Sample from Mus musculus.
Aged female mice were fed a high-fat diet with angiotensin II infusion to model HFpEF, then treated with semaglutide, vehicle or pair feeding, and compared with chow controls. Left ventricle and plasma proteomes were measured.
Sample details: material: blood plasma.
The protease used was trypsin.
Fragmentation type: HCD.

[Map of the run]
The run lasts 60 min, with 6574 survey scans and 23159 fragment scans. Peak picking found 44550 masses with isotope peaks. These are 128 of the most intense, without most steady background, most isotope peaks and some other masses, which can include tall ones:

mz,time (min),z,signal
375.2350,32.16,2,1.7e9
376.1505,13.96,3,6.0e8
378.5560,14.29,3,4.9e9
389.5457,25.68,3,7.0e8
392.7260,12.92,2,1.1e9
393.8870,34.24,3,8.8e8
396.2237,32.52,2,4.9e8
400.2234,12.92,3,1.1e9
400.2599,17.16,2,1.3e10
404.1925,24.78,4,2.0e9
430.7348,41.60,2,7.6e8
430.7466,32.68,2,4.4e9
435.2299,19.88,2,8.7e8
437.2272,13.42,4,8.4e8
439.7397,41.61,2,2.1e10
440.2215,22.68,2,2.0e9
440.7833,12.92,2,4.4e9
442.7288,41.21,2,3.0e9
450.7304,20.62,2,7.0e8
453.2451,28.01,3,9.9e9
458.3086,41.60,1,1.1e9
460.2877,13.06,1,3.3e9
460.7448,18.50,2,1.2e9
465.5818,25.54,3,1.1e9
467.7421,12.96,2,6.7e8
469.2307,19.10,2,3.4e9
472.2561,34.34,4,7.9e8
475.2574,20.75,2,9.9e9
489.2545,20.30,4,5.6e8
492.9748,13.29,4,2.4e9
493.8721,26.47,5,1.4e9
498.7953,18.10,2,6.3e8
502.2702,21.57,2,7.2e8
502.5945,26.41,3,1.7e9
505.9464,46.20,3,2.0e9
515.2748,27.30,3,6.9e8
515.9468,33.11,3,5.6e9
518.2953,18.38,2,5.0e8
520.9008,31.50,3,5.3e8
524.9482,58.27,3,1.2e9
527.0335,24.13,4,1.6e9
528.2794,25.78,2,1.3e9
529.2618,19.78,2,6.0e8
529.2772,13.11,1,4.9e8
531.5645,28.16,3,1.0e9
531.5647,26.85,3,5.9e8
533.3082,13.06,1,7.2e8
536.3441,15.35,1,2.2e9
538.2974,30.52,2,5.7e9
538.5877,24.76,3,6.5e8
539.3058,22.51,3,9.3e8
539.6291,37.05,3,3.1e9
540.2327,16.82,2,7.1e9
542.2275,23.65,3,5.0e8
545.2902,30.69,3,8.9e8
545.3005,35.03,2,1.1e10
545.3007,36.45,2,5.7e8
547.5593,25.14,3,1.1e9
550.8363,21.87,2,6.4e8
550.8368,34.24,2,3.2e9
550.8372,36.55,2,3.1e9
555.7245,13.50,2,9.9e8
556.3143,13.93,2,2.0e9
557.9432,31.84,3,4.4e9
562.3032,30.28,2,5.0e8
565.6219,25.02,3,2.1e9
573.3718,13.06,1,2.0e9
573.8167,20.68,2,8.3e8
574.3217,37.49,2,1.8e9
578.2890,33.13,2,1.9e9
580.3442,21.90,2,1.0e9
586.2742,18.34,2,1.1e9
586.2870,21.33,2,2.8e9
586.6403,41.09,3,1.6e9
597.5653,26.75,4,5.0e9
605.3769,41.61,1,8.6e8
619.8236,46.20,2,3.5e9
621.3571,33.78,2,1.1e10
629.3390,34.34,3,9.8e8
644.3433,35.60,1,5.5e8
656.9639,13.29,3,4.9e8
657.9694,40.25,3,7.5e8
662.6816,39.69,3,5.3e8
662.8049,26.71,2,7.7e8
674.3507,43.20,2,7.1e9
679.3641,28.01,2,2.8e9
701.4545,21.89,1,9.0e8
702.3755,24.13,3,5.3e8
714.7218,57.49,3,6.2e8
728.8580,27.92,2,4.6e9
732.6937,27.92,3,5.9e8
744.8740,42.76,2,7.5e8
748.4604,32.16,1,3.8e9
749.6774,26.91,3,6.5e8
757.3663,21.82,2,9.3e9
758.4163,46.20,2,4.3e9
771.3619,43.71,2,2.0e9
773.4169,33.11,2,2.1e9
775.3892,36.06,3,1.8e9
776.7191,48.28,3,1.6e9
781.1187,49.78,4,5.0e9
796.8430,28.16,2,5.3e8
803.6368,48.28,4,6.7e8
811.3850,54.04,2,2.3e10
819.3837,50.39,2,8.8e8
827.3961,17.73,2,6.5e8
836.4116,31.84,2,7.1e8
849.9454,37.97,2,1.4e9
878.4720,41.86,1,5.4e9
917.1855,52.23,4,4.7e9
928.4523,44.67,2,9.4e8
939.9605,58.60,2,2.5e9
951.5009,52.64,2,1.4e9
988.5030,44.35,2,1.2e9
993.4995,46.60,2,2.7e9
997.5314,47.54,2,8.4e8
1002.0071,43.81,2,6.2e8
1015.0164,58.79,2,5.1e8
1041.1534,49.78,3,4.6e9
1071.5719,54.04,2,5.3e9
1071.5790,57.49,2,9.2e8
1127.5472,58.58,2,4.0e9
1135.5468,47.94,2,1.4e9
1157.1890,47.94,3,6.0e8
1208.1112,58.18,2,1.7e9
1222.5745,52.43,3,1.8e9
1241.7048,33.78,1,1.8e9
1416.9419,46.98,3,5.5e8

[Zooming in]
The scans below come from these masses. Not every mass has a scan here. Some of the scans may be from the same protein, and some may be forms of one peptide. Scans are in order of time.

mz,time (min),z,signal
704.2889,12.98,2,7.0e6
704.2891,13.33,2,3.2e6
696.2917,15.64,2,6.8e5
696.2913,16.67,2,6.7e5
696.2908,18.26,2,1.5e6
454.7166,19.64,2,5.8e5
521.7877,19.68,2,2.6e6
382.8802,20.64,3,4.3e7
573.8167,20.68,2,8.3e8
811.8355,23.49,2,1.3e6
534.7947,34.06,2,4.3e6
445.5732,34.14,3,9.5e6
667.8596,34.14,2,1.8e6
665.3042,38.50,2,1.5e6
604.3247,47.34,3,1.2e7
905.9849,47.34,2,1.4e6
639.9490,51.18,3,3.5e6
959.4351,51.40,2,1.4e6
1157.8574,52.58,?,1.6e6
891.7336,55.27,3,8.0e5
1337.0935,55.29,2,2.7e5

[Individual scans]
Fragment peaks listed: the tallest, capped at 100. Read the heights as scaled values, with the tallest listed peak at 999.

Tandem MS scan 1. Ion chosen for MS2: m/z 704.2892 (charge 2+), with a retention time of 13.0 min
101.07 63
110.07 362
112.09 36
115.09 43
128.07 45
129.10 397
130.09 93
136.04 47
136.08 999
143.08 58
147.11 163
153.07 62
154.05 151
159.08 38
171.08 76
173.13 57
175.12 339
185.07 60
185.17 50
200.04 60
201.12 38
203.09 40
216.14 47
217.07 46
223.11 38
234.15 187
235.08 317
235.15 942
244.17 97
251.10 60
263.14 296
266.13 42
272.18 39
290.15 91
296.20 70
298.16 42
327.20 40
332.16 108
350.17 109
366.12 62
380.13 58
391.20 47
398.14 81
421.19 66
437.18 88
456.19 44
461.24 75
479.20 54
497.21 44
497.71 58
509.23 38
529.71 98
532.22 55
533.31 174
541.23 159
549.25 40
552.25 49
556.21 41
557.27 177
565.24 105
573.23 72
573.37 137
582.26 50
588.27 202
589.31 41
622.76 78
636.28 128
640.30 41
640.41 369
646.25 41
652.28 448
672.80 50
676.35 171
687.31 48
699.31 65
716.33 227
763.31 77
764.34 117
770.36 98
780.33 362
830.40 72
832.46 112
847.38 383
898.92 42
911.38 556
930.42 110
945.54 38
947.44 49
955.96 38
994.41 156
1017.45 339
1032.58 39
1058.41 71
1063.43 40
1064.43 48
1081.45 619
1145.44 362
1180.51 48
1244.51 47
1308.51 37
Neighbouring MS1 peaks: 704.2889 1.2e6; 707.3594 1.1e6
Rank 1: VYSM[Oxidation]MQSQM[Oxidation]DR, 0.95
Source protein: Complement C2 (Gm20547, B8JJN0)
Fragment ions:
- imm(Q), 101.07
- imm(R-NH3), 112.09
- imm(Y), 136.08
- y1, 175.12
- a2, 235.15
- b2, 263.14
- y2, 290.15
- b3-H2O, 332.16
- b3, 350.17
- int. SM[Oxidation]M, 366.12
- int. YSM[Oxidation]-H2O, 380.13
- int. YSM[Oxidation], 398.14
- y3, 437.18
- y7++, 456.19
- b4-H2O, 479.20
- b4, 497.21
- y8-CH4SO++, 497.71
- y8++, 529.71
- y9-CH4SO++, 541.23
- y4, 565.24
- y9++, 573.23
- y5-CH4SO, 588.27
- y5, 652.28
- y6-CH4SO, 716.33
- y6-NH3, 763.31
- y6, 780.33
- y7-CH4SO, 847.38
- y7, 911.38
- y8-CH4SO, 994.41
- y8, 1058.41
- y9-CH4SO, 1081.45
- y9, 1145.44
- y10-CH4SO, 1244.51
- y10, 1308.51

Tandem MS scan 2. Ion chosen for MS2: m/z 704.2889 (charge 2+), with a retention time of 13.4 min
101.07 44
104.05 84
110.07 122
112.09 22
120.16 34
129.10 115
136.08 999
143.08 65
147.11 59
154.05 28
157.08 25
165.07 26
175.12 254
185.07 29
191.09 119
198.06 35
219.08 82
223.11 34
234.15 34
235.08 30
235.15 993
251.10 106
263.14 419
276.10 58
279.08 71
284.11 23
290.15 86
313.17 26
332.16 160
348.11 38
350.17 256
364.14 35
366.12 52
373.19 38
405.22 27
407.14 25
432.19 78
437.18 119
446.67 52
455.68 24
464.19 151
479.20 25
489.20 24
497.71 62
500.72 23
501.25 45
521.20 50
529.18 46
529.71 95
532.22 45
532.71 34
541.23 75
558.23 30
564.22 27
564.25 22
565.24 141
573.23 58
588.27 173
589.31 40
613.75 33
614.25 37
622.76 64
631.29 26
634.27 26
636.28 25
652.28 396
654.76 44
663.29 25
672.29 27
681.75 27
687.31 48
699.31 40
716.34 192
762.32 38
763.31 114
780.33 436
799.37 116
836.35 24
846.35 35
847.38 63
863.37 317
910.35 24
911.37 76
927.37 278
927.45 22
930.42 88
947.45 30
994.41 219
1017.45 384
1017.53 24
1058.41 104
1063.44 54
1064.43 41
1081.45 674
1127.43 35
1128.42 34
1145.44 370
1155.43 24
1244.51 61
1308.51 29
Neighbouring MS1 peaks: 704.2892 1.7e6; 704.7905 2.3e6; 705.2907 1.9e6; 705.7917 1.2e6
The same precursor as scan 1 and at about the same time. A modification may sit on another residue here, which would move the fragments between the two sites. The peaks in common include scan 1's y4, y5, y6, y8, y8++, y9, y9++ and y10.
Rank 1: VYSMM[Oxidation]QSQM[Oxidation]DR, 0.98
Source protein: Complement C2 (Gm20547, B8JJN0)
Fragment ions:
- imm(Q), 101.07
- imm(M), 104.05
- imm(R-NH3), 112.09
- imm(Y), 136.08
- y1, 175.12
- int. SM-CO, 191.09
- int. SM, 219.08
- int. YS-CO, 223.11
- a2, 235.15
- int. YS, 251.10
- b2, 263.14
- int. M[Oxidation]Q, 276.10
- int. MM[Oxidation], 279.08
- y2, 290.15
- b3-H2O, 332.16
- int. SMM[Oxidation]-H2O, 348.11
- b3, 350.17
- int. SMM[Oxidation], 366.12
- y3-CH4SO, 373.19
- int. MM[Oxidation]Q, 407.14
- y7-CH4SO++, 432.19
- y3, 437.18
- y7-NH3++, 455.68
- y7++, 464.19
- y8-CH4SO++, 497.71
- y4-CH4SO, 501.25
- y8-NH3++, 521.20
- int. YSMM[Oxidation], 529.18
- y8++, 529.71
- y9-CH4SO++, 541.23
- y9-H2O++, 564.22
- b5-CH4SO, 564.25
- y4, 565.24
- y9++, 573.23
- y5-CH4SO, 588.27
- y10-CH4SO++, 622.76
- y5-H2O, 634.27
- y5, 652.28
- y10++, 654.76
- precursor-CH4SO++, 672.29
- y6-CH4SO, 716.34
- y6-H2O, 762.32
- y6-NH3, 763.31
- y6, 780.33
- y7-CH4SO, 863.37
- y7-NH3, 910.35
- y7, 927.37
- y8-CH4SO, 994.41
- y8, 1058.41
- y9-CH4SO, 1081.45
- y9-H2O, 1127.43
- y9-NH3, 1128.42
- y9, 1145.44
- y10-CH4SO, 1244.51
- y10, 1308.51

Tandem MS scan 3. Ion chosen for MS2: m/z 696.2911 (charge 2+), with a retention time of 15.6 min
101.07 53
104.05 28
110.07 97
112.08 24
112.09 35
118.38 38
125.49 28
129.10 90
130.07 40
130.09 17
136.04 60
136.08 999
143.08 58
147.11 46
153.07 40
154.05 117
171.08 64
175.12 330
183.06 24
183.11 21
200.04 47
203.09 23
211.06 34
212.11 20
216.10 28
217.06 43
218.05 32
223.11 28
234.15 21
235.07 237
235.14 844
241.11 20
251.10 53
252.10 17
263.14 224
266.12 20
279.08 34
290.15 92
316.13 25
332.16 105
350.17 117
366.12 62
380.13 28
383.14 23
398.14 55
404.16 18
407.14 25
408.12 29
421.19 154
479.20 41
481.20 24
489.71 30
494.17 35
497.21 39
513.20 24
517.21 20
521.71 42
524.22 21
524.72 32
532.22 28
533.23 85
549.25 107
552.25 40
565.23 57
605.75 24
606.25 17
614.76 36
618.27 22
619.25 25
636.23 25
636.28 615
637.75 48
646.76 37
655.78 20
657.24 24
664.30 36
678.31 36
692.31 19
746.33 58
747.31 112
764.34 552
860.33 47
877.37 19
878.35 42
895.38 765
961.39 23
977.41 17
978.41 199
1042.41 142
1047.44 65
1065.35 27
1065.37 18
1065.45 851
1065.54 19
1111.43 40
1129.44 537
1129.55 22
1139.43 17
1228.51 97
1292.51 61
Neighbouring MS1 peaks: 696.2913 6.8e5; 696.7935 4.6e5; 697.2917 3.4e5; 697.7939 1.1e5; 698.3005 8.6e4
Against scan 2, this peptide measures about 16.00 Da lighter. The peaks in common include scan 2's b2, b3, y1 and y2. Moved by the same mass: scan 2's y3 to 421.19, y4 to 549.25, y5 to 636.28, y6 to 764.34, y8 to 1042.41.
Rank 1: VYSM[Oxidation]MQSQMDR, 0.99
Source protein: Complement C2 (Gm20547, B8JJN0)
Fragment ions:
- imm(Q), 101.07
- imm(M), 104.05
- imm(R-NH3), 112.09
- imm(Y), 136.08
- y1, 175.12
- int. QS, 216.10
- int. SM[Oxidation]-H2O, 217.06
- int. YS-CO, 223.11
- int. SM[Oxidation], 235.07
- a2, 235.14
- int. YS, 251.10
- b2, 263.14
- int. M[Oxidation]M, 279.08
- y2, 290.15
- b3-H2O, 332.16
- b3, 350.17
- int. SM[Oxidation]M, 366.12
- int. YSM[Oxidation]-H2O, 380.13
- int. YSM[Oxidation], 398.14
- y3-NH3, 404.16
- int. M[Oxidation]MQ, 407.14
- y3, 421.19
- b4-H2O, 479.20
- y8-CH4SO++, 489.71
- int. SM[Oxidation]MQ, 494.17
- b4, 497.21
- y8-NH3++, 513.20
- y8++, 521.71
- y4-NH3, 532.22
- y9-CH4SO++, 533.23
- y4, 549.25
- y9++, 565.23
- y10-CH4SO++, 614.76
- y5-H2O, 618.27
- y5-NH3, 619.25
- y5, 636.28
- y10-H2O++, 637.75
- y10++, 646.76
- b6-CH4SO, 692.31
- y6-H2O, 746.33
- y6-NH3, 747.31
- y6, 764.34
- y7-H2O, 877.37
- y7-NH3, 878.35
- y7, 895.38
- y8-CH4SO, 978.41
- y8, 1042.41
- y9-CH4SO, 1065.45
- y9-H2O, 1111.43
- y9, 1129.44
- y10-CH4SO, 1228.51
- y10, 1292.51

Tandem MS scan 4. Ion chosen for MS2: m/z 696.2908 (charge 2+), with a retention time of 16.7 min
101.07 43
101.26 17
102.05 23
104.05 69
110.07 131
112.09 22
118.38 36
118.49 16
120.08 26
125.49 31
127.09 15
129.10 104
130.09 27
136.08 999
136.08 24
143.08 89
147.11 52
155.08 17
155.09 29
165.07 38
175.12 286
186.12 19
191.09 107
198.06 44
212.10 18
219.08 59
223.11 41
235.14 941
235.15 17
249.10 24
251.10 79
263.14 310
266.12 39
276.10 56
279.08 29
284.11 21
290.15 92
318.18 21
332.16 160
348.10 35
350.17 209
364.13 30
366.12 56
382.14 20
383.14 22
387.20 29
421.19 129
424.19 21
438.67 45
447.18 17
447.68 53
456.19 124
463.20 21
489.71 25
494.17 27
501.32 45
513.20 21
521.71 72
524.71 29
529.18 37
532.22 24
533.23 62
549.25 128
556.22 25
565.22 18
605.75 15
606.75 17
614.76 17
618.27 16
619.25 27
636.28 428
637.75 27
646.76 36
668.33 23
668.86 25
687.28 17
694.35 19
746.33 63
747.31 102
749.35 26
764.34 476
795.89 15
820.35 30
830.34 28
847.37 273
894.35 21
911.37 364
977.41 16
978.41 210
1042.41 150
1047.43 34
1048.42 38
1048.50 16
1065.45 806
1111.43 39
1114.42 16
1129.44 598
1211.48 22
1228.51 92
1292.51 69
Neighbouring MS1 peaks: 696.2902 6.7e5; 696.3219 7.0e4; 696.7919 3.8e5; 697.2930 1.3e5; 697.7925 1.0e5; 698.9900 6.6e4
Same precursor as scan 3. A modification may sit on another residue here, which would move the fragments between the two sites. The peaks in common include scan 3's y5, y6, y8, y8++, y9, y9++, y10 and y10++.
Rank 1: VYSMM[Oxidation]QSQMDR, 0.99
Source protein: Complement C2 (Gm20547, B8JJN0)
Fragment ions:
- imm(Q), 101.07
- imm(M), 104.05
- imm(R-NH3), 112.09
- imm(Y), 136.08
- y1, 175.12
- int. SM-CO, 191.09
- int. SM, 219.08
- int. YS-CO, 223.11
- a2, 235.14
- int. YS, 251.10
- b2, 263.14
- int. M[Oxidation]Q, 276.10
- int. MM[Oxidation], 279.08
- y2, 290.15
- b3-H2O, 332.16
- int. SMM[Oxidation]-H2O, 348.10
- b3, 350.17
- int. YSM-H2O, 364.13
- int. SMM[Oxidation], 366.12
- int. YSM, 382.14
- y3, 421.19
- y7-CH4SO++, 424.19
- y7-H2O++, 447.18
- y7-NH3++, 447.68
- y7++, 456.19
- b4-H2O, 463.20
- y8-CH4SO++, 489.71
- int. SMM[Oxidation]Q, 494.17
- y8-NH3++, 513.20
- y8++, 521.71
- int. YSMM[Oxidation], 529.18
- y4-NH3, 532.22
- y9-CH4SO++, 533.23
- y4, 549.25
- y9-H2O++, 556.22
- y9++, 565.22
- y10-CH4SO++, 614.76
- y5-H2O, 618.27
- y5-NH3, 619.25
- y5, 636.28
- y10-H2O++, 637.75
- y10++, 646.76
- precursor-H2O++, 687.28
- y6-H2O, 746.33
- y6-NH3, 747.31
- y6, 764.34
- y7-CH4SO, 847.37
- y7-NH3, 894.35
- y7, 911.37
- y8-CH4SO, 978.41
- y8, 1042.41
- y9-CH4SO, 1065.45
- y9-H2O, 1111.43
- y9, 1129.44
- y10-CH4SO, 1228.51
- y10, 1292.51

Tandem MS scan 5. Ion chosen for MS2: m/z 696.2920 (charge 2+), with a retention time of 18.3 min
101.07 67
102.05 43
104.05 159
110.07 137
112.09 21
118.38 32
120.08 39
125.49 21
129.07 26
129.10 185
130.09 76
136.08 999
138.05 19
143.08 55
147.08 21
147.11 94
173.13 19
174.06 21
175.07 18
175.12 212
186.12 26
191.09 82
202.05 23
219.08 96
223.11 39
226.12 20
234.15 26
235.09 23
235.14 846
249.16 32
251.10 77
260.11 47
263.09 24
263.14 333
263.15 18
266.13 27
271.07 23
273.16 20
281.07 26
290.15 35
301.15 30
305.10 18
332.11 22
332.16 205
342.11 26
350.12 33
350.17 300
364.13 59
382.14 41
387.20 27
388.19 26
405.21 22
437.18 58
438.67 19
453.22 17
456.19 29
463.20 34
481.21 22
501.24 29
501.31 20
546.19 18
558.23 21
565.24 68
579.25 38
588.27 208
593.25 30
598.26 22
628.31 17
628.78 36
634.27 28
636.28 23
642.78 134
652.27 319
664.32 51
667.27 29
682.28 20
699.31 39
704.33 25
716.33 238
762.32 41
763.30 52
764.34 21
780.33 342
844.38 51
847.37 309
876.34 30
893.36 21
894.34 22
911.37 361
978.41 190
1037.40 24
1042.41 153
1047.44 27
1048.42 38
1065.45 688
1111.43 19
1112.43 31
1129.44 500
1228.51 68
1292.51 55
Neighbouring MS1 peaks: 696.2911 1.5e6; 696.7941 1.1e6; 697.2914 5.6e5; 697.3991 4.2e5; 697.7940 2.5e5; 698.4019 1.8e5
The same precursor as scan 3, but 3 min later. A modification may sit on another residue here, which would move the fragments between the two sites. Recurring here: scan 3's b2, b3, y1, y2, y8, y9 and y10.
Rank 1: VYSMMQSQM[Oxidation]DR, 0.99
Source protein: Complement C2 (Gm20547, B8JJN0)
Fragment ions:
- imm(Q), 101.07
- imm(M), 104.05
- imm(R-NH3), 112.09
- imm(Y), 136.08
- y1, 175.12
- int. SM-CO, 191.09
- int. SM, 219.08
- int. YS-CO, 223.11
- int. MM-CO, 235.09
- a2, 235.14
- int. YS, 251.10
- int. MQ, 260.11
- int. MM, 263.09
- b2, 263.14
- y2, 290.15
- int. SMM-H2O, 332.11
- b3-H2O, 332.16
- int. SMM, 350.12
- b3, 350.17
- int. YSM-H2O, 364.13
- int. YSM, 382.14
- y3, 437.18
- a4, 453.22
- y7++, 456.19
- b4-H2O, 463.20
- b4, 481.21
- y4-CH4SO, 501.24
- y4, 565.24
- y5-CH4SO, 588.27
- y5, 652.27
- y6-CH4SO, 716.33
- y6-H2O, 762.32
- y6-NH3, 763.30
- y6, 780.33
- y7-CH4SO, 847.37
- y7-H2O, 893.36
- y7-NH3, 894.34
- y7, 911.37
- y8-CH4SO, 978.41
- y8, 1042.41
- y9-CH4SO, 1065.45
- y9-H2O, 1111.43
- y9-NH3, 1112.43
- y9, 1129.44
- y10-CH4SO, 1228.51
- y10, 1292.51

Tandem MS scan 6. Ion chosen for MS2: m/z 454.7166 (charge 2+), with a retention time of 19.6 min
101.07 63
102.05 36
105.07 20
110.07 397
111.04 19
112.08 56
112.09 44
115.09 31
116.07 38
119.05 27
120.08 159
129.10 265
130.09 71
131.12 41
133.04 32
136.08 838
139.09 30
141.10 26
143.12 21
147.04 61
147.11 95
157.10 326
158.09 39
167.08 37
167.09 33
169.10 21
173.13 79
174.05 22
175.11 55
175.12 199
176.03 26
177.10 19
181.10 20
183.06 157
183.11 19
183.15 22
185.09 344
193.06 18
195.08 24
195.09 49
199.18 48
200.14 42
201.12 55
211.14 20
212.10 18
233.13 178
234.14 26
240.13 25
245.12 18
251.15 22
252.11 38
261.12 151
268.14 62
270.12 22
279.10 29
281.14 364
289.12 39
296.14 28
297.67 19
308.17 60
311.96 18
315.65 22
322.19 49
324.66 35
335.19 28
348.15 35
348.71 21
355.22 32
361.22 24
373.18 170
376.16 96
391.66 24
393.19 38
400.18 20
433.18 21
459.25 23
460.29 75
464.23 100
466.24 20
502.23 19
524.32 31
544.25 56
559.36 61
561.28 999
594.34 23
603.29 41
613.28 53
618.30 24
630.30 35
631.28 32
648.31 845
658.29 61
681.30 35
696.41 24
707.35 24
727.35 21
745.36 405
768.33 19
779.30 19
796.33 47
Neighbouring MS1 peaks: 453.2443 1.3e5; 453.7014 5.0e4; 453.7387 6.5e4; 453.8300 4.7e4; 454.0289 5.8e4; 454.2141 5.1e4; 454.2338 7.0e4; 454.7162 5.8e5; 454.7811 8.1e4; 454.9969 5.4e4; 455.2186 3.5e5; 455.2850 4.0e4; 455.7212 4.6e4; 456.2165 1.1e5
Rank 1: YPSPAW[Dioxidation]R, 0.90
Source protein: Complement C2 (Gm20547, B8JJN0)
Fragment ions:
- imm(R-NH3), 112.09
- imm(Y), 136.08
- int. PA-CO, 141.10
- int. PS-CO, 157.10
- y1-NH3, 158.09
- int. PS-H2O, 167.08
- int. PA, 169.10
- y1, 175.12
- int. PS, 185.09
- a2, 233.13
- b2, 261.12
- y4++, 281.14
- y5-H2O++, 315.65
- y5++, 324.66
- b3, 348.15
- y6++, 373.18
- y2-NH3, 376.16
- y2, 393.19
- y3, 464.23
- y4-NH3, 544.25
- y4, 561.28
- y5-H2O, 630.30
- y5-NH3, 631.28
- y5, 648.31
- y6-H2O, 727.35
- y6, 745.36

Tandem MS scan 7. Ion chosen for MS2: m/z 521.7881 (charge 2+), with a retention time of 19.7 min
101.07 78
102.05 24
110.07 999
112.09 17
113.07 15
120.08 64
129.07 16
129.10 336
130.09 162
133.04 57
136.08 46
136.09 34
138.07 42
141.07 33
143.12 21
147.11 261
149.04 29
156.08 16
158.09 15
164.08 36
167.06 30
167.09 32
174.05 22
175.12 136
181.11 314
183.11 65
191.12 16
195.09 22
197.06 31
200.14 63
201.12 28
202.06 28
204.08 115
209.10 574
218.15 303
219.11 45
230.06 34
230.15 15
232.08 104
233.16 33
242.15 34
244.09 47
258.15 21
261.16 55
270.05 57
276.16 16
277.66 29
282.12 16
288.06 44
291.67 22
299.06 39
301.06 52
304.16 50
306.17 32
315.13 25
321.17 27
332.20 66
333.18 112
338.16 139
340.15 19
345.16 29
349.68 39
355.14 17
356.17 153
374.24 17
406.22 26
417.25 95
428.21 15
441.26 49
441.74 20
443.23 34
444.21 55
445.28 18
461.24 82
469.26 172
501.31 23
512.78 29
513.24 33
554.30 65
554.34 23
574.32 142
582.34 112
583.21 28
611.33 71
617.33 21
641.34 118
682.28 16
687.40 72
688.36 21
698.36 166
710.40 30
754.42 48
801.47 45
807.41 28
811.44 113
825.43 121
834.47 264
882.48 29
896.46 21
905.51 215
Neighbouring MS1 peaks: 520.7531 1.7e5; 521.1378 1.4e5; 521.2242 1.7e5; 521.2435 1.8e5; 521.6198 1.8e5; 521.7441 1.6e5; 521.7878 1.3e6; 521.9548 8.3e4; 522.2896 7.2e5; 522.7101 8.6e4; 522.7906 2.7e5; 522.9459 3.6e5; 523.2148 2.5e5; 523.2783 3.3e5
Rank 1: HAFILQDAK, 0.99
Source protein: Complement C2 (Gm20547, B8JJN0)
Fragment ions:
- imm(Q), 101.07
- imm(H), 110.07
- imm(F), 120.08
- y1-H2O, 129.10
- y1-NH3, 130.09
- y1, 147.11
- a2, 181.11
- int. AF-CO, 191.12
- y2-H2O, 200.14
- y2-NH3, 201.12
- b2, 209.10
- y2, 218.15
- int. AF, 219.11
- int. FI-CO, 233.16
- int. LQ, 242.15
- int. QD, 244.09
- int. FI, 261.16
- b5++, 291.67
- int. QDA, 315.13
- int. AFI, 332.20
- y3, 333.18
- b3-H2O, 338.16
- b3, 356.17
- int. FIL, 374.24
- int. LQDA, 428.21
- a4, 441.26
- y4-H2O, 443.23
- y4-NH3, 444.21
- int. AFIL, 445.28
- y4, 461.24
- b4, 469.26
- precursor-H2O++, 512.78
- a5, 554.34
- y5, 574.32
- b5, 582.34
- y6, 687.40
- b6, 710.40
- b7-H2O, 807.41
- b7, 825.43
- y7, 834.47
- b8, 896.46
- y8, 905.51

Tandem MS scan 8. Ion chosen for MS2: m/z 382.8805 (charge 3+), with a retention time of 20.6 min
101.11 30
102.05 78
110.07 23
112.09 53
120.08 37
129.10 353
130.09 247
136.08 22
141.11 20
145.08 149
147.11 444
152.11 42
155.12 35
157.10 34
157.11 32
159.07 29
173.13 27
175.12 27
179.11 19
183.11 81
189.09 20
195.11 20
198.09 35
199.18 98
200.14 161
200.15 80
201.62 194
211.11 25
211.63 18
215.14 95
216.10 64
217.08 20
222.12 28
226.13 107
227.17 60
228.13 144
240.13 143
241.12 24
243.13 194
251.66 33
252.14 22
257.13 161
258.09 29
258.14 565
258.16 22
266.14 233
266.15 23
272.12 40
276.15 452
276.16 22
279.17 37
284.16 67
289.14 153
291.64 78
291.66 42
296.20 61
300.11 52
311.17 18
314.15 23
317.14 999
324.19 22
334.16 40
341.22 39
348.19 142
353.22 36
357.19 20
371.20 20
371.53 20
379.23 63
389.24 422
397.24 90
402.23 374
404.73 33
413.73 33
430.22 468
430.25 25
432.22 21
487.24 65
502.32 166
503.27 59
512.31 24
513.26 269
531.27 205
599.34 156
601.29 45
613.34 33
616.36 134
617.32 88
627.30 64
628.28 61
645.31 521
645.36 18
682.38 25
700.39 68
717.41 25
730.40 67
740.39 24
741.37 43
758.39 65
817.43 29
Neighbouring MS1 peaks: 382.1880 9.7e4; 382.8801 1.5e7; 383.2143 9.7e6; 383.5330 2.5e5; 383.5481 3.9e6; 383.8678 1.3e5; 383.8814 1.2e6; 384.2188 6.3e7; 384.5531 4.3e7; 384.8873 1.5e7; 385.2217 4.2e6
Rank 1: RC[Carbamidomethyl]LTNLIEK, 0.99
Source protein: Complement C2 (Gm20547, B8JJN0)
Fragment ions:
- imm(K), 101.11
- imm(E), 102.05
- imm(R-NH3), 112.09
- y1-H2O, 129.10
- y1-NH3, 130.09
- y1, 147.11
- b2++, 159.07
- int. TN-H2O, 198.09
- int. LI-CO, 199.18
- int. NL-CO, 200.14
- int. LT, 215.14
- int. TN, 216.10
- int. LI, 227.17
- int. NL, 228.13
- int. IE, 243.13
- y4++, 251.66
- b4-H2O++, 257.13
- y2-H2O, 258.14
- b4++, 266.14
- y2, 276.15
- a2, 289.14
- b2-NH3, 300.11
- b5-H2O++, 314.15
- b2, 317.14
- int. NLI, 341.22
- y3, 389.24
- a3, 402.23
- b3, 430.22
- y4, 502.32
- a4, 503.27
- b4-H2O, 513.26
- b4, 531.27
- y5-NH3, 599.34
- y5, 616.36
- a5, 617.32
- b5-H2O, 627.30
- b5-NH3, 628.28
- b5, 645.31
- y6-NH3, 700.39
- y6, 717.41
- a6, 730.40
- b6-H2O, 740.39
- b6-NH3, 741.37
- b6, 758.39

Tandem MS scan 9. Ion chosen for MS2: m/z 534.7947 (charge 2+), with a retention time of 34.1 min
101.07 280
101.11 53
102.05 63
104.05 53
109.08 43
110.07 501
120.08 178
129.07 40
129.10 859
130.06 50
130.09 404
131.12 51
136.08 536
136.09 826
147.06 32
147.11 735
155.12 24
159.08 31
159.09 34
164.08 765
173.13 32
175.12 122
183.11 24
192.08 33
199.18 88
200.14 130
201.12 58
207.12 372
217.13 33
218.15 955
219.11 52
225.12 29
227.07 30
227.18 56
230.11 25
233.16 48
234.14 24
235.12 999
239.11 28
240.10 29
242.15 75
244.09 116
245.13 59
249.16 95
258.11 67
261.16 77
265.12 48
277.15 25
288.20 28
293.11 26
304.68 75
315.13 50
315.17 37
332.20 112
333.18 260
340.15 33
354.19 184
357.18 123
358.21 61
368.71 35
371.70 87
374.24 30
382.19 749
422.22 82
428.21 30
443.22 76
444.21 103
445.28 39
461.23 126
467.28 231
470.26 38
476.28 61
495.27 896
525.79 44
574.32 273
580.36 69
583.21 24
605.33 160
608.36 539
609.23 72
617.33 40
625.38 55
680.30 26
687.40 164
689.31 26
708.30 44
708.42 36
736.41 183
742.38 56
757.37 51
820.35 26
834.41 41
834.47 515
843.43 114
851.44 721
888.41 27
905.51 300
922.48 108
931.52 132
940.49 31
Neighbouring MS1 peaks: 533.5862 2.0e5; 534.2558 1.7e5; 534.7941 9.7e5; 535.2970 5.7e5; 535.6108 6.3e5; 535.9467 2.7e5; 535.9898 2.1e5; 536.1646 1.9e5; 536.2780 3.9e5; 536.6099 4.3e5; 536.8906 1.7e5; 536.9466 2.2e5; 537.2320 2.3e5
Compared with scan 7, this peptide measures about 26.01 Da heavier. Shared peaks include scan 7's y1, y2, y3, y4, y5, y6, y7 and y8. Moved by the same mass, divided by the ion's charge: scan 7's b2 to 235.12, b3 to 382.19, b4 to 495.27, b5 to 608.36, b5++ to 304.68.
Rank 1: [Delta:H(2)C(2)]-HAFILQDAK, 0.90
Source protein: Complement C2 (Gm20547, B8JJN0)
Fragment ions:
- imm(Q), 101.07
- imm(K), 101.11
- imm(H), 110.07
- imm(F), 120.08
- y1-H2O, 129.10
- y1-NH3, 130.09
- a1, 136.09
- y1, 147.11
- b1, 164.08
- int. IL-CO, 199.18
- y2-H2O, 200.14
- y2-NH3, 201.12
- a2, 207.12
- y2, 218.15
- int. AF, 219.11
- int. IL, 227.18
- int. FI-CO, 233.16
- b2, 235.12
- int. LQ, 242.15
- int. QD, 244.09
- int. FI, 261.16
- b5++, 304.68
- int. QDA, 315.13
- y3-H2O, 315.17
- int. AFI, 332.20
- y3, 333.18
- a3, 354.19
- int. LQD, 357.18
- b6++, 368.71
- int. FIL, 374.24
- b3, 382.19
- int. LQDA, 428.21
- y4-H2O, 443.22
- y4-NH3, 444.21
- int. AFIL, 445.28
- y4, 461.23
- a4, 467.28
- int. ILQD, 470.26
- b4, 495.27
- precursor-H2O++, 525.79
- y5, 574.32
- a5, 580.36
- b5, 608.36
- y6, 687.40
- a6, 708.42
- b6, 736.41
- b7-NH3, 834.41
- y7, 834.47
- b7, 851.44
- y8, 905.51
- b8, 922.48

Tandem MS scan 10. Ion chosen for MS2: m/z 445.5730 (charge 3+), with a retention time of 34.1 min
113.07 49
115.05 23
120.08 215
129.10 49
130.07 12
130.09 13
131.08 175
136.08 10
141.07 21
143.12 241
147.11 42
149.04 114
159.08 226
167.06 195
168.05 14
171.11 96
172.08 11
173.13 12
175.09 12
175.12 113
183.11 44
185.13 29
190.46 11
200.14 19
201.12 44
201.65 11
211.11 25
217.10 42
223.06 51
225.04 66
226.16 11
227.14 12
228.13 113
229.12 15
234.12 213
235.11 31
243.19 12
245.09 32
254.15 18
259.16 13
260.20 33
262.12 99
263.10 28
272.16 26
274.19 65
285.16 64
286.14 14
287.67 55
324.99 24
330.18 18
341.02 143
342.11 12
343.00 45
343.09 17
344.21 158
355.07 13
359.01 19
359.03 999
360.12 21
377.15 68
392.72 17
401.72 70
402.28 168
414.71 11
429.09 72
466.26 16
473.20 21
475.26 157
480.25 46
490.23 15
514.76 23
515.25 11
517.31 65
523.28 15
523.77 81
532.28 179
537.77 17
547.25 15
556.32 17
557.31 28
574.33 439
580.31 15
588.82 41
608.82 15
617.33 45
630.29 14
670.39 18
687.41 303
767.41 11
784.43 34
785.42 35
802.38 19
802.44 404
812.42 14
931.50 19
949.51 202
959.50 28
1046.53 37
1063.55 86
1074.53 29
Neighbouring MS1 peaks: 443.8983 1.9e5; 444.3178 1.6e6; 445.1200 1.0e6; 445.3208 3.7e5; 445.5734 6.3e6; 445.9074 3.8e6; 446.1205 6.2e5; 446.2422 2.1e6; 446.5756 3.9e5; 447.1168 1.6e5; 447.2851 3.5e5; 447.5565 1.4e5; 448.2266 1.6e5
Rank 1: TGLNFDLGDKVR, 0.99
Source protein: Complement C2 (Gm20547, B8JJN0)
Fragment ions:
- imm(F), 120.08
- a2, 131.08
- b2-H2O, 141.07
- int. GL-CO, 143.12
- b2, 159.08
- int. GL, 171.11
- y1, 175.12
- int. LN-CO, 200.14
- int. DL-CO, 201.12
- y3++, 201.65
- int. LN, 228.13
- int. DL, 229.12
- int. NF-CO, 234.12
- int. FD-CO, 235.11
- b3-H2O, 254.15
- y4++, 259.16
- int. NF, 262.12
- int. FD, 263.10
- b3, 272.16
- y2, 274.19
- int. GLN, 285.16
- int. DLG, 286.14
- y5++, 287.67
- y6++, 344.21
- int. NFD, 377.15
- y7-H2O++, 392.72
- y7++, 401.72
- y3, 402.28
- y8-H2O++, 466.26
- y8++, 475.26
- int. LNFD, 490.23
- y4, 517.31
- y9-H2O++, 523.28
- y9-NH3++, 523.77
- y9++, 532.28
- y5-H2O, 556.32
- y5-NH3, 557.31
- y5, 574.33
- y10-NH3++, 580.31
- y10++, 588.82
- y11-NH3++, 608.82
- y11++, 617.33
- b6-H2O, 630.29
- y6-NH3, 670.39
- y6, 687.41
- y7-H2O, 784.43
- y7-NH3, 785.42
- y7, 802.44
- y8-H2O, 931.50
- y8, 949.51
- y9-NH3, 1046.53
- y9, 1063.55

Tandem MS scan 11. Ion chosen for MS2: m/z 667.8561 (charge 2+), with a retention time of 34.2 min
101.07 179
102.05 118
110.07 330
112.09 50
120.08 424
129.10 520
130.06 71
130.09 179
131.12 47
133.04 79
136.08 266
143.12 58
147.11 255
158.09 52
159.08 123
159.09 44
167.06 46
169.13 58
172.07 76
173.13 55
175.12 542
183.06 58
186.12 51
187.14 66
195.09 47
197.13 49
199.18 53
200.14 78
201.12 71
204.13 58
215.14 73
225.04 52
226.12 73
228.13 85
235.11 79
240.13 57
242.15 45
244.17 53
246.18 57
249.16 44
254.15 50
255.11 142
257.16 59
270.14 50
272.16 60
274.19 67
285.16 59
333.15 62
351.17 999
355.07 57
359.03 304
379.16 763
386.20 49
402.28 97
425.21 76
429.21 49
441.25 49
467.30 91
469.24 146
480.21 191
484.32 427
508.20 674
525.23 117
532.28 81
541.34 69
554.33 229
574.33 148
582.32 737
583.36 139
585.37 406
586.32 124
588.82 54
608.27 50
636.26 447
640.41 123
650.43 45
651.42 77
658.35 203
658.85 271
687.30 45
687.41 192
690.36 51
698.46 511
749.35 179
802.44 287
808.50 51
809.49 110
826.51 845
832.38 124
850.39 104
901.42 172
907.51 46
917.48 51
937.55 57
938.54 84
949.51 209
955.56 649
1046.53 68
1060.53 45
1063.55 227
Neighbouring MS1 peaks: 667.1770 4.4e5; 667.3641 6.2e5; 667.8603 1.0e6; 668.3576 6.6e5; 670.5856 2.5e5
The same neutral mass as scan 10, in a different charge state and at about the same time. Recurring here: that scan's y3, y5, y6, y7, y8, y9, y9++ and y10++.
Rank 1: TGLNFDLGDKVR, 0.99
Source protein: Complement C2 (Gm20547, B8JJN0)
Fragment ions:
- imm(R-NH3), 112.09
- imm(F), 120.08
- y1-NH3, 158.09
- b2, 159.08
- y1, 175.12
- a3, 244.17
- b3-H2O, 254.15
- y2-NH3, 257.16
- b3, 272.16
- y2, 274.19
- b4, 386.20
- y3, 402.28
- y9++, 532.28
- y5, 574.33
- y10++, 588.82
- precursor-H2O++, 658.85
- y6, 687.41
- y7, 802.44
- y8, 949.51
- y9-NH3, 1046.53
- y9, 1063.55

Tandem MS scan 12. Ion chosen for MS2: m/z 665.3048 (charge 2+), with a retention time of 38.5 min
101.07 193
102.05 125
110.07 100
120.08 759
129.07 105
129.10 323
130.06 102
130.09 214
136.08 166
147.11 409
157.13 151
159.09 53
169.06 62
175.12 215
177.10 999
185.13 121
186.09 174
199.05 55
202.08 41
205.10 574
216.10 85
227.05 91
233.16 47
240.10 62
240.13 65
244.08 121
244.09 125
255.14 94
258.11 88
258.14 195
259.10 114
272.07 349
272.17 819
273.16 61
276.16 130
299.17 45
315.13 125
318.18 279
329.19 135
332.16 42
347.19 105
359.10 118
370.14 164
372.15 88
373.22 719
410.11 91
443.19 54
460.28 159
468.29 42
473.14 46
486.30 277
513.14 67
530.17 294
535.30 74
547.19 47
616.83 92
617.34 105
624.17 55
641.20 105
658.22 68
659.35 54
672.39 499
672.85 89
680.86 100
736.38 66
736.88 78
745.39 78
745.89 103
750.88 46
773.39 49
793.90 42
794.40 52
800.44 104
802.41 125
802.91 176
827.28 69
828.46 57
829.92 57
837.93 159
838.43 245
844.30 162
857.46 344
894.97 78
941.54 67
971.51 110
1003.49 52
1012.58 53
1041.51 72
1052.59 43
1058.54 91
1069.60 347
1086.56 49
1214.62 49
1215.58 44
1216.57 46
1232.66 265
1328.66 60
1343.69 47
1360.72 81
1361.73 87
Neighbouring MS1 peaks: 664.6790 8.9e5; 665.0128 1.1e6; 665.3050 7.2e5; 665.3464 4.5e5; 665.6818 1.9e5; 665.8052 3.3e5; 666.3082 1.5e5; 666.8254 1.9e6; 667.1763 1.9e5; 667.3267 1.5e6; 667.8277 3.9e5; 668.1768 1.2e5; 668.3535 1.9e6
Rank 1: C[Carbamidomethyl]Q[Ammonia-loss]SNGQWLTPR, 0.90
Source protein: Complement C2 (Gm20547, B8JJN0)
Fragment ions:
- imm(Q), 101.07
- imm(W), 159.09
- y1, 175.12
- a2, 244.08
- y2-NH3, 255.14
- int. SNG, 259.10
- b2, 272.07
- y2, 272.17
- b3, 359.10
- int. Q[Ammonia-loss]SNG, 370.14
- y3, 373.22
- y4-H2O, 468.29
- b4, 473.14
- y4, 486.30
- b5-NH3, 513.14
- b5, 530.17
- b6-NH3, 641.20
- b6, 658.22
- y5, 672.39
- y6, 800.44
- b7-NH3, 827.28
- b7, 844.30
- y7, 857.46
- y8, 971.51
- y9-NH3, 1041.51
- y9, 1058.54

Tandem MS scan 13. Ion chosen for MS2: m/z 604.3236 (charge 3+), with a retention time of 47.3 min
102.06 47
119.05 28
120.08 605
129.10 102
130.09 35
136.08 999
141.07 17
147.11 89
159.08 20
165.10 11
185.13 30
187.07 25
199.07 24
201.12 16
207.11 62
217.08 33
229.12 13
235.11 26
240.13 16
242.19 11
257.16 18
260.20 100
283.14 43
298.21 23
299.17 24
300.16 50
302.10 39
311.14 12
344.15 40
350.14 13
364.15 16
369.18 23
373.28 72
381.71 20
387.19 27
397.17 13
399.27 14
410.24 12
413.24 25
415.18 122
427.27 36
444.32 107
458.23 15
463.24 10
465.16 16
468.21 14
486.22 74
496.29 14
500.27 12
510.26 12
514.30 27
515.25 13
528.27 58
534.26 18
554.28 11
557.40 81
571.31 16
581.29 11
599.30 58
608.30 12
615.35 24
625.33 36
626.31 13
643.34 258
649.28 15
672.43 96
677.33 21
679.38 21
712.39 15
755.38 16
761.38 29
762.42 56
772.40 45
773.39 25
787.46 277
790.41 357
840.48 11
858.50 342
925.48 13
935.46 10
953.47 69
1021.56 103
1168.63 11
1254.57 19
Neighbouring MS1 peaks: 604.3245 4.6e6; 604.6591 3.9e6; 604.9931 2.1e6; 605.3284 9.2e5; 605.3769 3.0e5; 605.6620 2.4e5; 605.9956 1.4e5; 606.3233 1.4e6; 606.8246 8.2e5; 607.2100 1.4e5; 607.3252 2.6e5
Rank 1: KQGISEFYADDIALLK, 0.99
Source protein: Complement C2 (Gm20547, B8JJN0)
Fragment ions:
- imm(E), 102.06
- b2-H2O++, 120.08
- y1-H2O, 129.10
- y1-NH3, 130.09
- imm(Y), 136.08
- y1, 147.11
- int. AD-CO, 159.08
- int. IA, 185.13
- int. AD, 187.07
- int. SE-H2O, 199.07
- int. IS, 201.12
- int. YA-CO, 207.11
- int. SE, 217.08
- int. DI, 229.12
- int. YA, 235.11
- b2-NH3, 240.13
- y2-H2O, 242.19
- b2, 257.16
- y2, 260.20
- int. FY-CO, 283.14
- int. IAL, 298.21
- int. QGI, 299.17
- int. DIA, 300.16
- int. ADD, 302.10
- int. FY, 311.14
- int. DDI, 344.15
- int. YAD, 350.14
- int. SEF, 364.15
- y3, 373.28
- int. GISE, 387.19
- a4, 399.27
- b4-NH3, 410.24
- int. DIAL, 413.24
- int. ADDI, 415.18
- b4, 427.27
- y4, 444.32
- int. YADD, 465.16
- b5-H2O, 496.29
- b5, 514.30
- y5, 557.40
- a6, 615.35
- b6-H2O, 625.33
- b6-NH3, 626.31
- b6, 643.34
- y6, 672.43
- a7, 762.42
- b7-H2O, 772.40
- b7-NH3, 773.39
- y7, 787.46
- b7, 790.41
- y8-H2O, 840.48
- y8, 858.50
- a8, 925.48
- b8-H2O, 935.46
- b8, 953.47
- y9, 1021.56
- y10, 1168.63
- b11, 1254.57

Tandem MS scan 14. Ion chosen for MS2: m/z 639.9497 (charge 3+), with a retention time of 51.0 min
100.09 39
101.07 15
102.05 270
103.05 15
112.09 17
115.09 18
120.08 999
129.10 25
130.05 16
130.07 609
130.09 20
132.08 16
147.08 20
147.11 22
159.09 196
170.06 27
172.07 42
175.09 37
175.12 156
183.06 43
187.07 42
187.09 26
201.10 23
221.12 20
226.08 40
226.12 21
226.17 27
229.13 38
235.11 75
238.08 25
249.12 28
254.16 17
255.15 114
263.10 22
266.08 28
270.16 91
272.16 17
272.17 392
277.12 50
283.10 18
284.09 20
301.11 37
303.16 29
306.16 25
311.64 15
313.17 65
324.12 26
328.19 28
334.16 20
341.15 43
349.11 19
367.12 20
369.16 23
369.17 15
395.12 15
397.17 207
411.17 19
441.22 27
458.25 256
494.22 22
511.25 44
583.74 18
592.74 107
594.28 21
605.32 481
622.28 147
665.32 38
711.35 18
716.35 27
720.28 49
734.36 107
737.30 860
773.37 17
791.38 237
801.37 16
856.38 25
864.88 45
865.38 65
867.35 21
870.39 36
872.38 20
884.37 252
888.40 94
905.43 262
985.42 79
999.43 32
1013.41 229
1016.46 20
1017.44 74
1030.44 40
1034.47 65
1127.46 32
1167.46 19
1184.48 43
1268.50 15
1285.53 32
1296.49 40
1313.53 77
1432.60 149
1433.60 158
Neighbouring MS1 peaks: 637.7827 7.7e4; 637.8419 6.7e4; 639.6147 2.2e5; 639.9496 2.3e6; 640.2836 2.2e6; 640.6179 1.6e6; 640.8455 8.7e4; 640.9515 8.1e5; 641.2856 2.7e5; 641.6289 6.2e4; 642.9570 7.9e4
Rank 1: C[Pyro-carbamidomethyl]PRPQDFENGEFWPR, 0.70
Source protein: Complement C2 (Gm20547, B8JJN0), if the peptide is right
Fragment ions:
- imm(Q), 101.07
- imm(E), 102.05
- imm(R-NH3), 112.09
- imm(F), 120.08
- imm(W), 159.09
- int. NG, 172.07
- y1, 175.12
- int. GE, 187.07
- y3-NH3++, 221.12
- int. PQ, 226.12
- int. DF-CO, 235.11
- int. FE-CO, 249.12
- y2-H2O, 254.16
- y2-NH3, 255.15
- int. DF, 263.10
- y2, 272.17
- int. FE, 277.12
- int. ENG-H2O, 283.10
- int. ENG, 301.11
- y4++, 303.16
- int. FW-CO, 306.16
- b5++, 311.64
- int. FW, 334.16
- int. PQD, 341.15
- b6++, 369.16
- a3, 369.17
- b3, 397.17
- y3-NH3, 441.22
- y3, 458.25
- b4, 494.22
- b10-H2O++, 583.74
- b10++, 592.74
- a5, 594.28
- y4, 605.32
- b5, 622.28
- y5-H2O, 716.35
- b6-NH3, 720.28
- y5, 734.36
- b6, 737.30
- y6-H2O, 773.37
- y6, 791.38
- a7, 856.38
- b7-NH3, 867.35
- b7, 884.37
- y7-NH3, 888.40
- y7, 905.43
- a8, 985.42
- b8, 1013.41
- y8-H2O, 1016.46
- y8-NH3, 1017.44
- y8, 1034.47
- b9, 1127.46
- b10, 1184.48
- a11, 1285.53
- b11-NH3, 1296.49
- b11, 1313.53

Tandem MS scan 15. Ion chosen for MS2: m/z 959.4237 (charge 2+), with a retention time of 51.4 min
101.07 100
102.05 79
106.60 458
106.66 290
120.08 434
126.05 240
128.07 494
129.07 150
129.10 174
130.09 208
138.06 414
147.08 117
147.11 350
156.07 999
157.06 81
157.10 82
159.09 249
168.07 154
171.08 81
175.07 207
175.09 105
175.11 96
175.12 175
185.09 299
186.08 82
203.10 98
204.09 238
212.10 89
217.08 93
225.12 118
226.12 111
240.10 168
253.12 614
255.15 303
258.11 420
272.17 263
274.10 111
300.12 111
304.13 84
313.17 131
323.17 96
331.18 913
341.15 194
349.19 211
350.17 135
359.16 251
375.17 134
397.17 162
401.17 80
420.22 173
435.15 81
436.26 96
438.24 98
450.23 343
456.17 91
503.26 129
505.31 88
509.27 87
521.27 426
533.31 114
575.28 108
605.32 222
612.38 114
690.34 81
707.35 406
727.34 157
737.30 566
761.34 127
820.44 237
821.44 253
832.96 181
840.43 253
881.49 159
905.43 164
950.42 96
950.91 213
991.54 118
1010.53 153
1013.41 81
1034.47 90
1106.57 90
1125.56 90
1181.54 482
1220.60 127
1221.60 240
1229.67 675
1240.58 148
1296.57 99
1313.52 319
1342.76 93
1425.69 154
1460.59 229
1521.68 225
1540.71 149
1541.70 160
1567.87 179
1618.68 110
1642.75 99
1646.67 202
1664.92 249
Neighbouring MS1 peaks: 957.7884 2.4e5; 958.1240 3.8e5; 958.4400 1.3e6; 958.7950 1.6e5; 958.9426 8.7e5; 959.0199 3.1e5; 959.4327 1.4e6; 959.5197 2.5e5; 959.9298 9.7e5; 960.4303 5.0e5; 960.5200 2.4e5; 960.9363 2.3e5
Rank 1: C[Pyro-carbamidomethyl]PRPQDFENGEFWPR, 0.70
Source protein: Complement C2 (Gm20547, B8JJN0), if the peptide is right
Fragment ions:
- imm(Q), 101.07
- imm(E), 102.05
- imm(F), 120.08
- imm(W), 159.09
- y1, 175.12
- y2-NH3, 255.15
- y2, 272.17
- int. PQD, 341.15
- b3, 397.17
- y4, 605.32
- b6, 737.30
- y12++, 761.34
- y7, 905.43
- precursor-H2O++, 950.42
- precursor-NH3++, 950.91
- b8, 1013.41
- y8, 1034.47
- y9, 1181.54
- y10, 1296.57
- b11, 1313.52
- b12, 1460.59
- y12, 1521.68
- a13, 1618.68
- b13, 1646.67

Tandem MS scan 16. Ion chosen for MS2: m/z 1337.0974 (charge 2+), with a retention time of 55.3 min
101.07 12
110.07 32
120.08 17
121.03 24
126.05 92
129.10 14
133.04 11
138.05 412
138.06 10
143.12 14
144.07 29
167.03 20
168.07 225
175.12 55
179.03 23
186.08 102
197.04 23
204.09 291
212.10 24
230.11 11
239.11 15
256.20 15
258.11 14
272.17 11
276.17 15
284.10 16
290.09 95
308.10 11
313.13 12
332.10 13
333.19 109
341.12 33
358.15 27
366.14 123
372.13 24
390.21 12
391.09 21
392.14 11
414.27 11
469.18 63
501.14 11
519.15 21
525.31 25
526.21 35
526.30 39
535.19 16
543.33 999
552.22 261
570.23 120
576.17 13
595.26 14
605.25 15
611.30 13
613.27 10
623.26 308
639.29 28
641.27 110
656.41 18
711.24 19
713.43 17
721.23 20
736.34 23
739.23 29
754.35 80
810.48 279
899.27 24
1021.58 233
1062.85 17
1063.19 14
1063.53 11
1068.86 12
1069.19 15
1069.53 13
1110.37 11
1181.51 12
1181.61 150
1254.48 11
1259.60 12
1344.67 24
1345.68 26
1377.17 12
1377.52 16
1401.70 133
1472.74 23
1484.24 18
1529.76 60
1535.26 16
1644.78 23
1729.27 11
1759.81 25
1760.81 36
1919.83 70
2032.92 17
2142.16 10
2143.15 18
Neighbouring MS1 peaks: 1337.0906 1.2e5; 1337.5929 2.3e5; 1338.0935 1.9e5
Rank 1: WD[Dehydrated]GQTAIC[Carbamidomethyl]DDGAGYC[Carbamidomethyl]PNPGIPIGTR, 0.85
Source protein: Complement C2 (Gm20547, B8JJN0)
Fragment ions:
- imm(Q), 101.07
- imm(C(cam)), 133.04
- y1, 175.12
- int. PN, 212.10
- int. QT, 230.11
- y2, 276.17
- b2, 284.10
- a3, 313.13
- y3, 333.19
- b3, 341.12
- int. C[Carbamidomethyl]PN, 372.13
- int. C[Carbamidomethyl]DD, 391.09
- b4, 469.18
- y5-H2O, 525.31
- y5-NH3, 526.30
- int. YC[Carbamidomethyl]PN, 535.19
- y5, 543.33
- b5-H2O, 552.22
- b5, 570.23
- a6, 613.27
- b6-H2O, 623.26
- b6, 641.27
- y6, 656.41
- y7, 713.43
- b7-H2O, 736.34
- b7, 754.35
- y8, 810.48
- y10, 1021.58
- y11, 1181.61
- b12-H2O, 1254.48
- y12, 1344.67
- y12 13C, 1345.68
- y13, 1401.70
- y14, 1472.74
- y15, 1529.76
- y16, 1644.78
- y17, 1759.81
- y17 13C, 1760.81
- y18, 1919.83
- y19, 2032.92

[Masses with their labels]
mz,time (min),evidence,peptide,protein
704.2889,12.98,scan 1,VYSM[Oxidation]MQSQM[Oxidation]DR,Complement C2 (B8JJN0)
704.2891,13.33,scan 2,VYSMM[Oxidation]QSQM[Oxidation]DR,Complement C2 (B8JJN0)
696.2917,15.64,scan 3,VYSM[Oxidation]MQSQMDR,Complement C2 (B8JJN0)
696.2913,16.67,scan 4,VYSMM[Oxidation]QSQMDR,Complement C2 (B8JJN0)
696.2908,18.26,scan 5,VYSMMQSQM[Oxidation]DR,Complement C2 (B8JJN0)
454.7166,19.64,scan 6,YPSPAW[Dioxidation]R,Complement C2 (B8JJN0)
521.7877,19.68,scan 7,HAFILQDAK,Complement C2 (B8JJN0)
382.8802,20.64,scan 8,RC[Carbamidomethyl]LTNLIEK,Complement C2 (B8JJN0)
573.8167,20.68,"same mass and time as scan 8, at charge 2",RC[Carbamidomethyl]LTNLIEK,Complement C2 (B8JJN0)
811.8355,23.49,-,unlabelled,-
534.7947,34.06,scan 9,[Delta:H(2)C(2)]-HAFILQDAK,Complement C2 (B8JJN0)
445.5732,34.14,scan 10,TGLNFDLGDKVR,Complement C2 (B8JJN0)
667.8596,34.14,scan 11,TGLNFDLGDKVR,Complement C2 (B8JJN0)
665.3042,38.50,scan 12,C[Carbamidomethyl]Q[Ammonia-loss]SNGQWLTPR,Complement C2 (B8JJN0)
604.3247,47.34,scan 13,KQGISEFYADDIALLK,Complement C2 (B8JJN0)
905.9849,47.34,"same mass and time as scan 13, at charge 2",KQGISEFYADDIALLK,Complement C2 (B8JJN0)
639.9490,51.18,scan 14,C[Pyro-carbamidomethyl]PRPQDFENGEFWPR (uncertain),"Complement C2 (B8JJN0), if the peptide is right"
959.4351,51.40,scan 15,C[Pyro-carbamidomethyl]PRPQDFENGEFWPR (uncertain),"Complement C2 (B8JJN0), if the peptide is right"
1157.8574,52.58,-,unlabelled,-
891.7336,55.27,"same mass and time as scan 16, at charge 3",WD[Dehydrated]GQTAIC[Carbamidomethyl]DDGAGYC[Carbamidomethyl]PNPGIPIGTR,Complement C2 (B8JJN0)
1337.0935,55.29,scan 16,WD[Dehydrated]GQTAIC[Carbamidomethyl]DDGAGYC[Carbamidomethyl]PNPGIPIGTR,Complement C2 (B8JJN0)

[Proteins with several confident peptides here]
- Scans 1, 2, 3, 4, 5, 6, 7, 8, 9, 10, 11, 12, 13 and 16: 8 peptides of Complement C2 (Gm20547, B8JJN0). These scans cover residues 54-60, 62-72, 106-117, 200-210, 289-297, 407-422, 663-687 and 803-811 of its 1276 residues. Scans 14 and 15 may belong here too.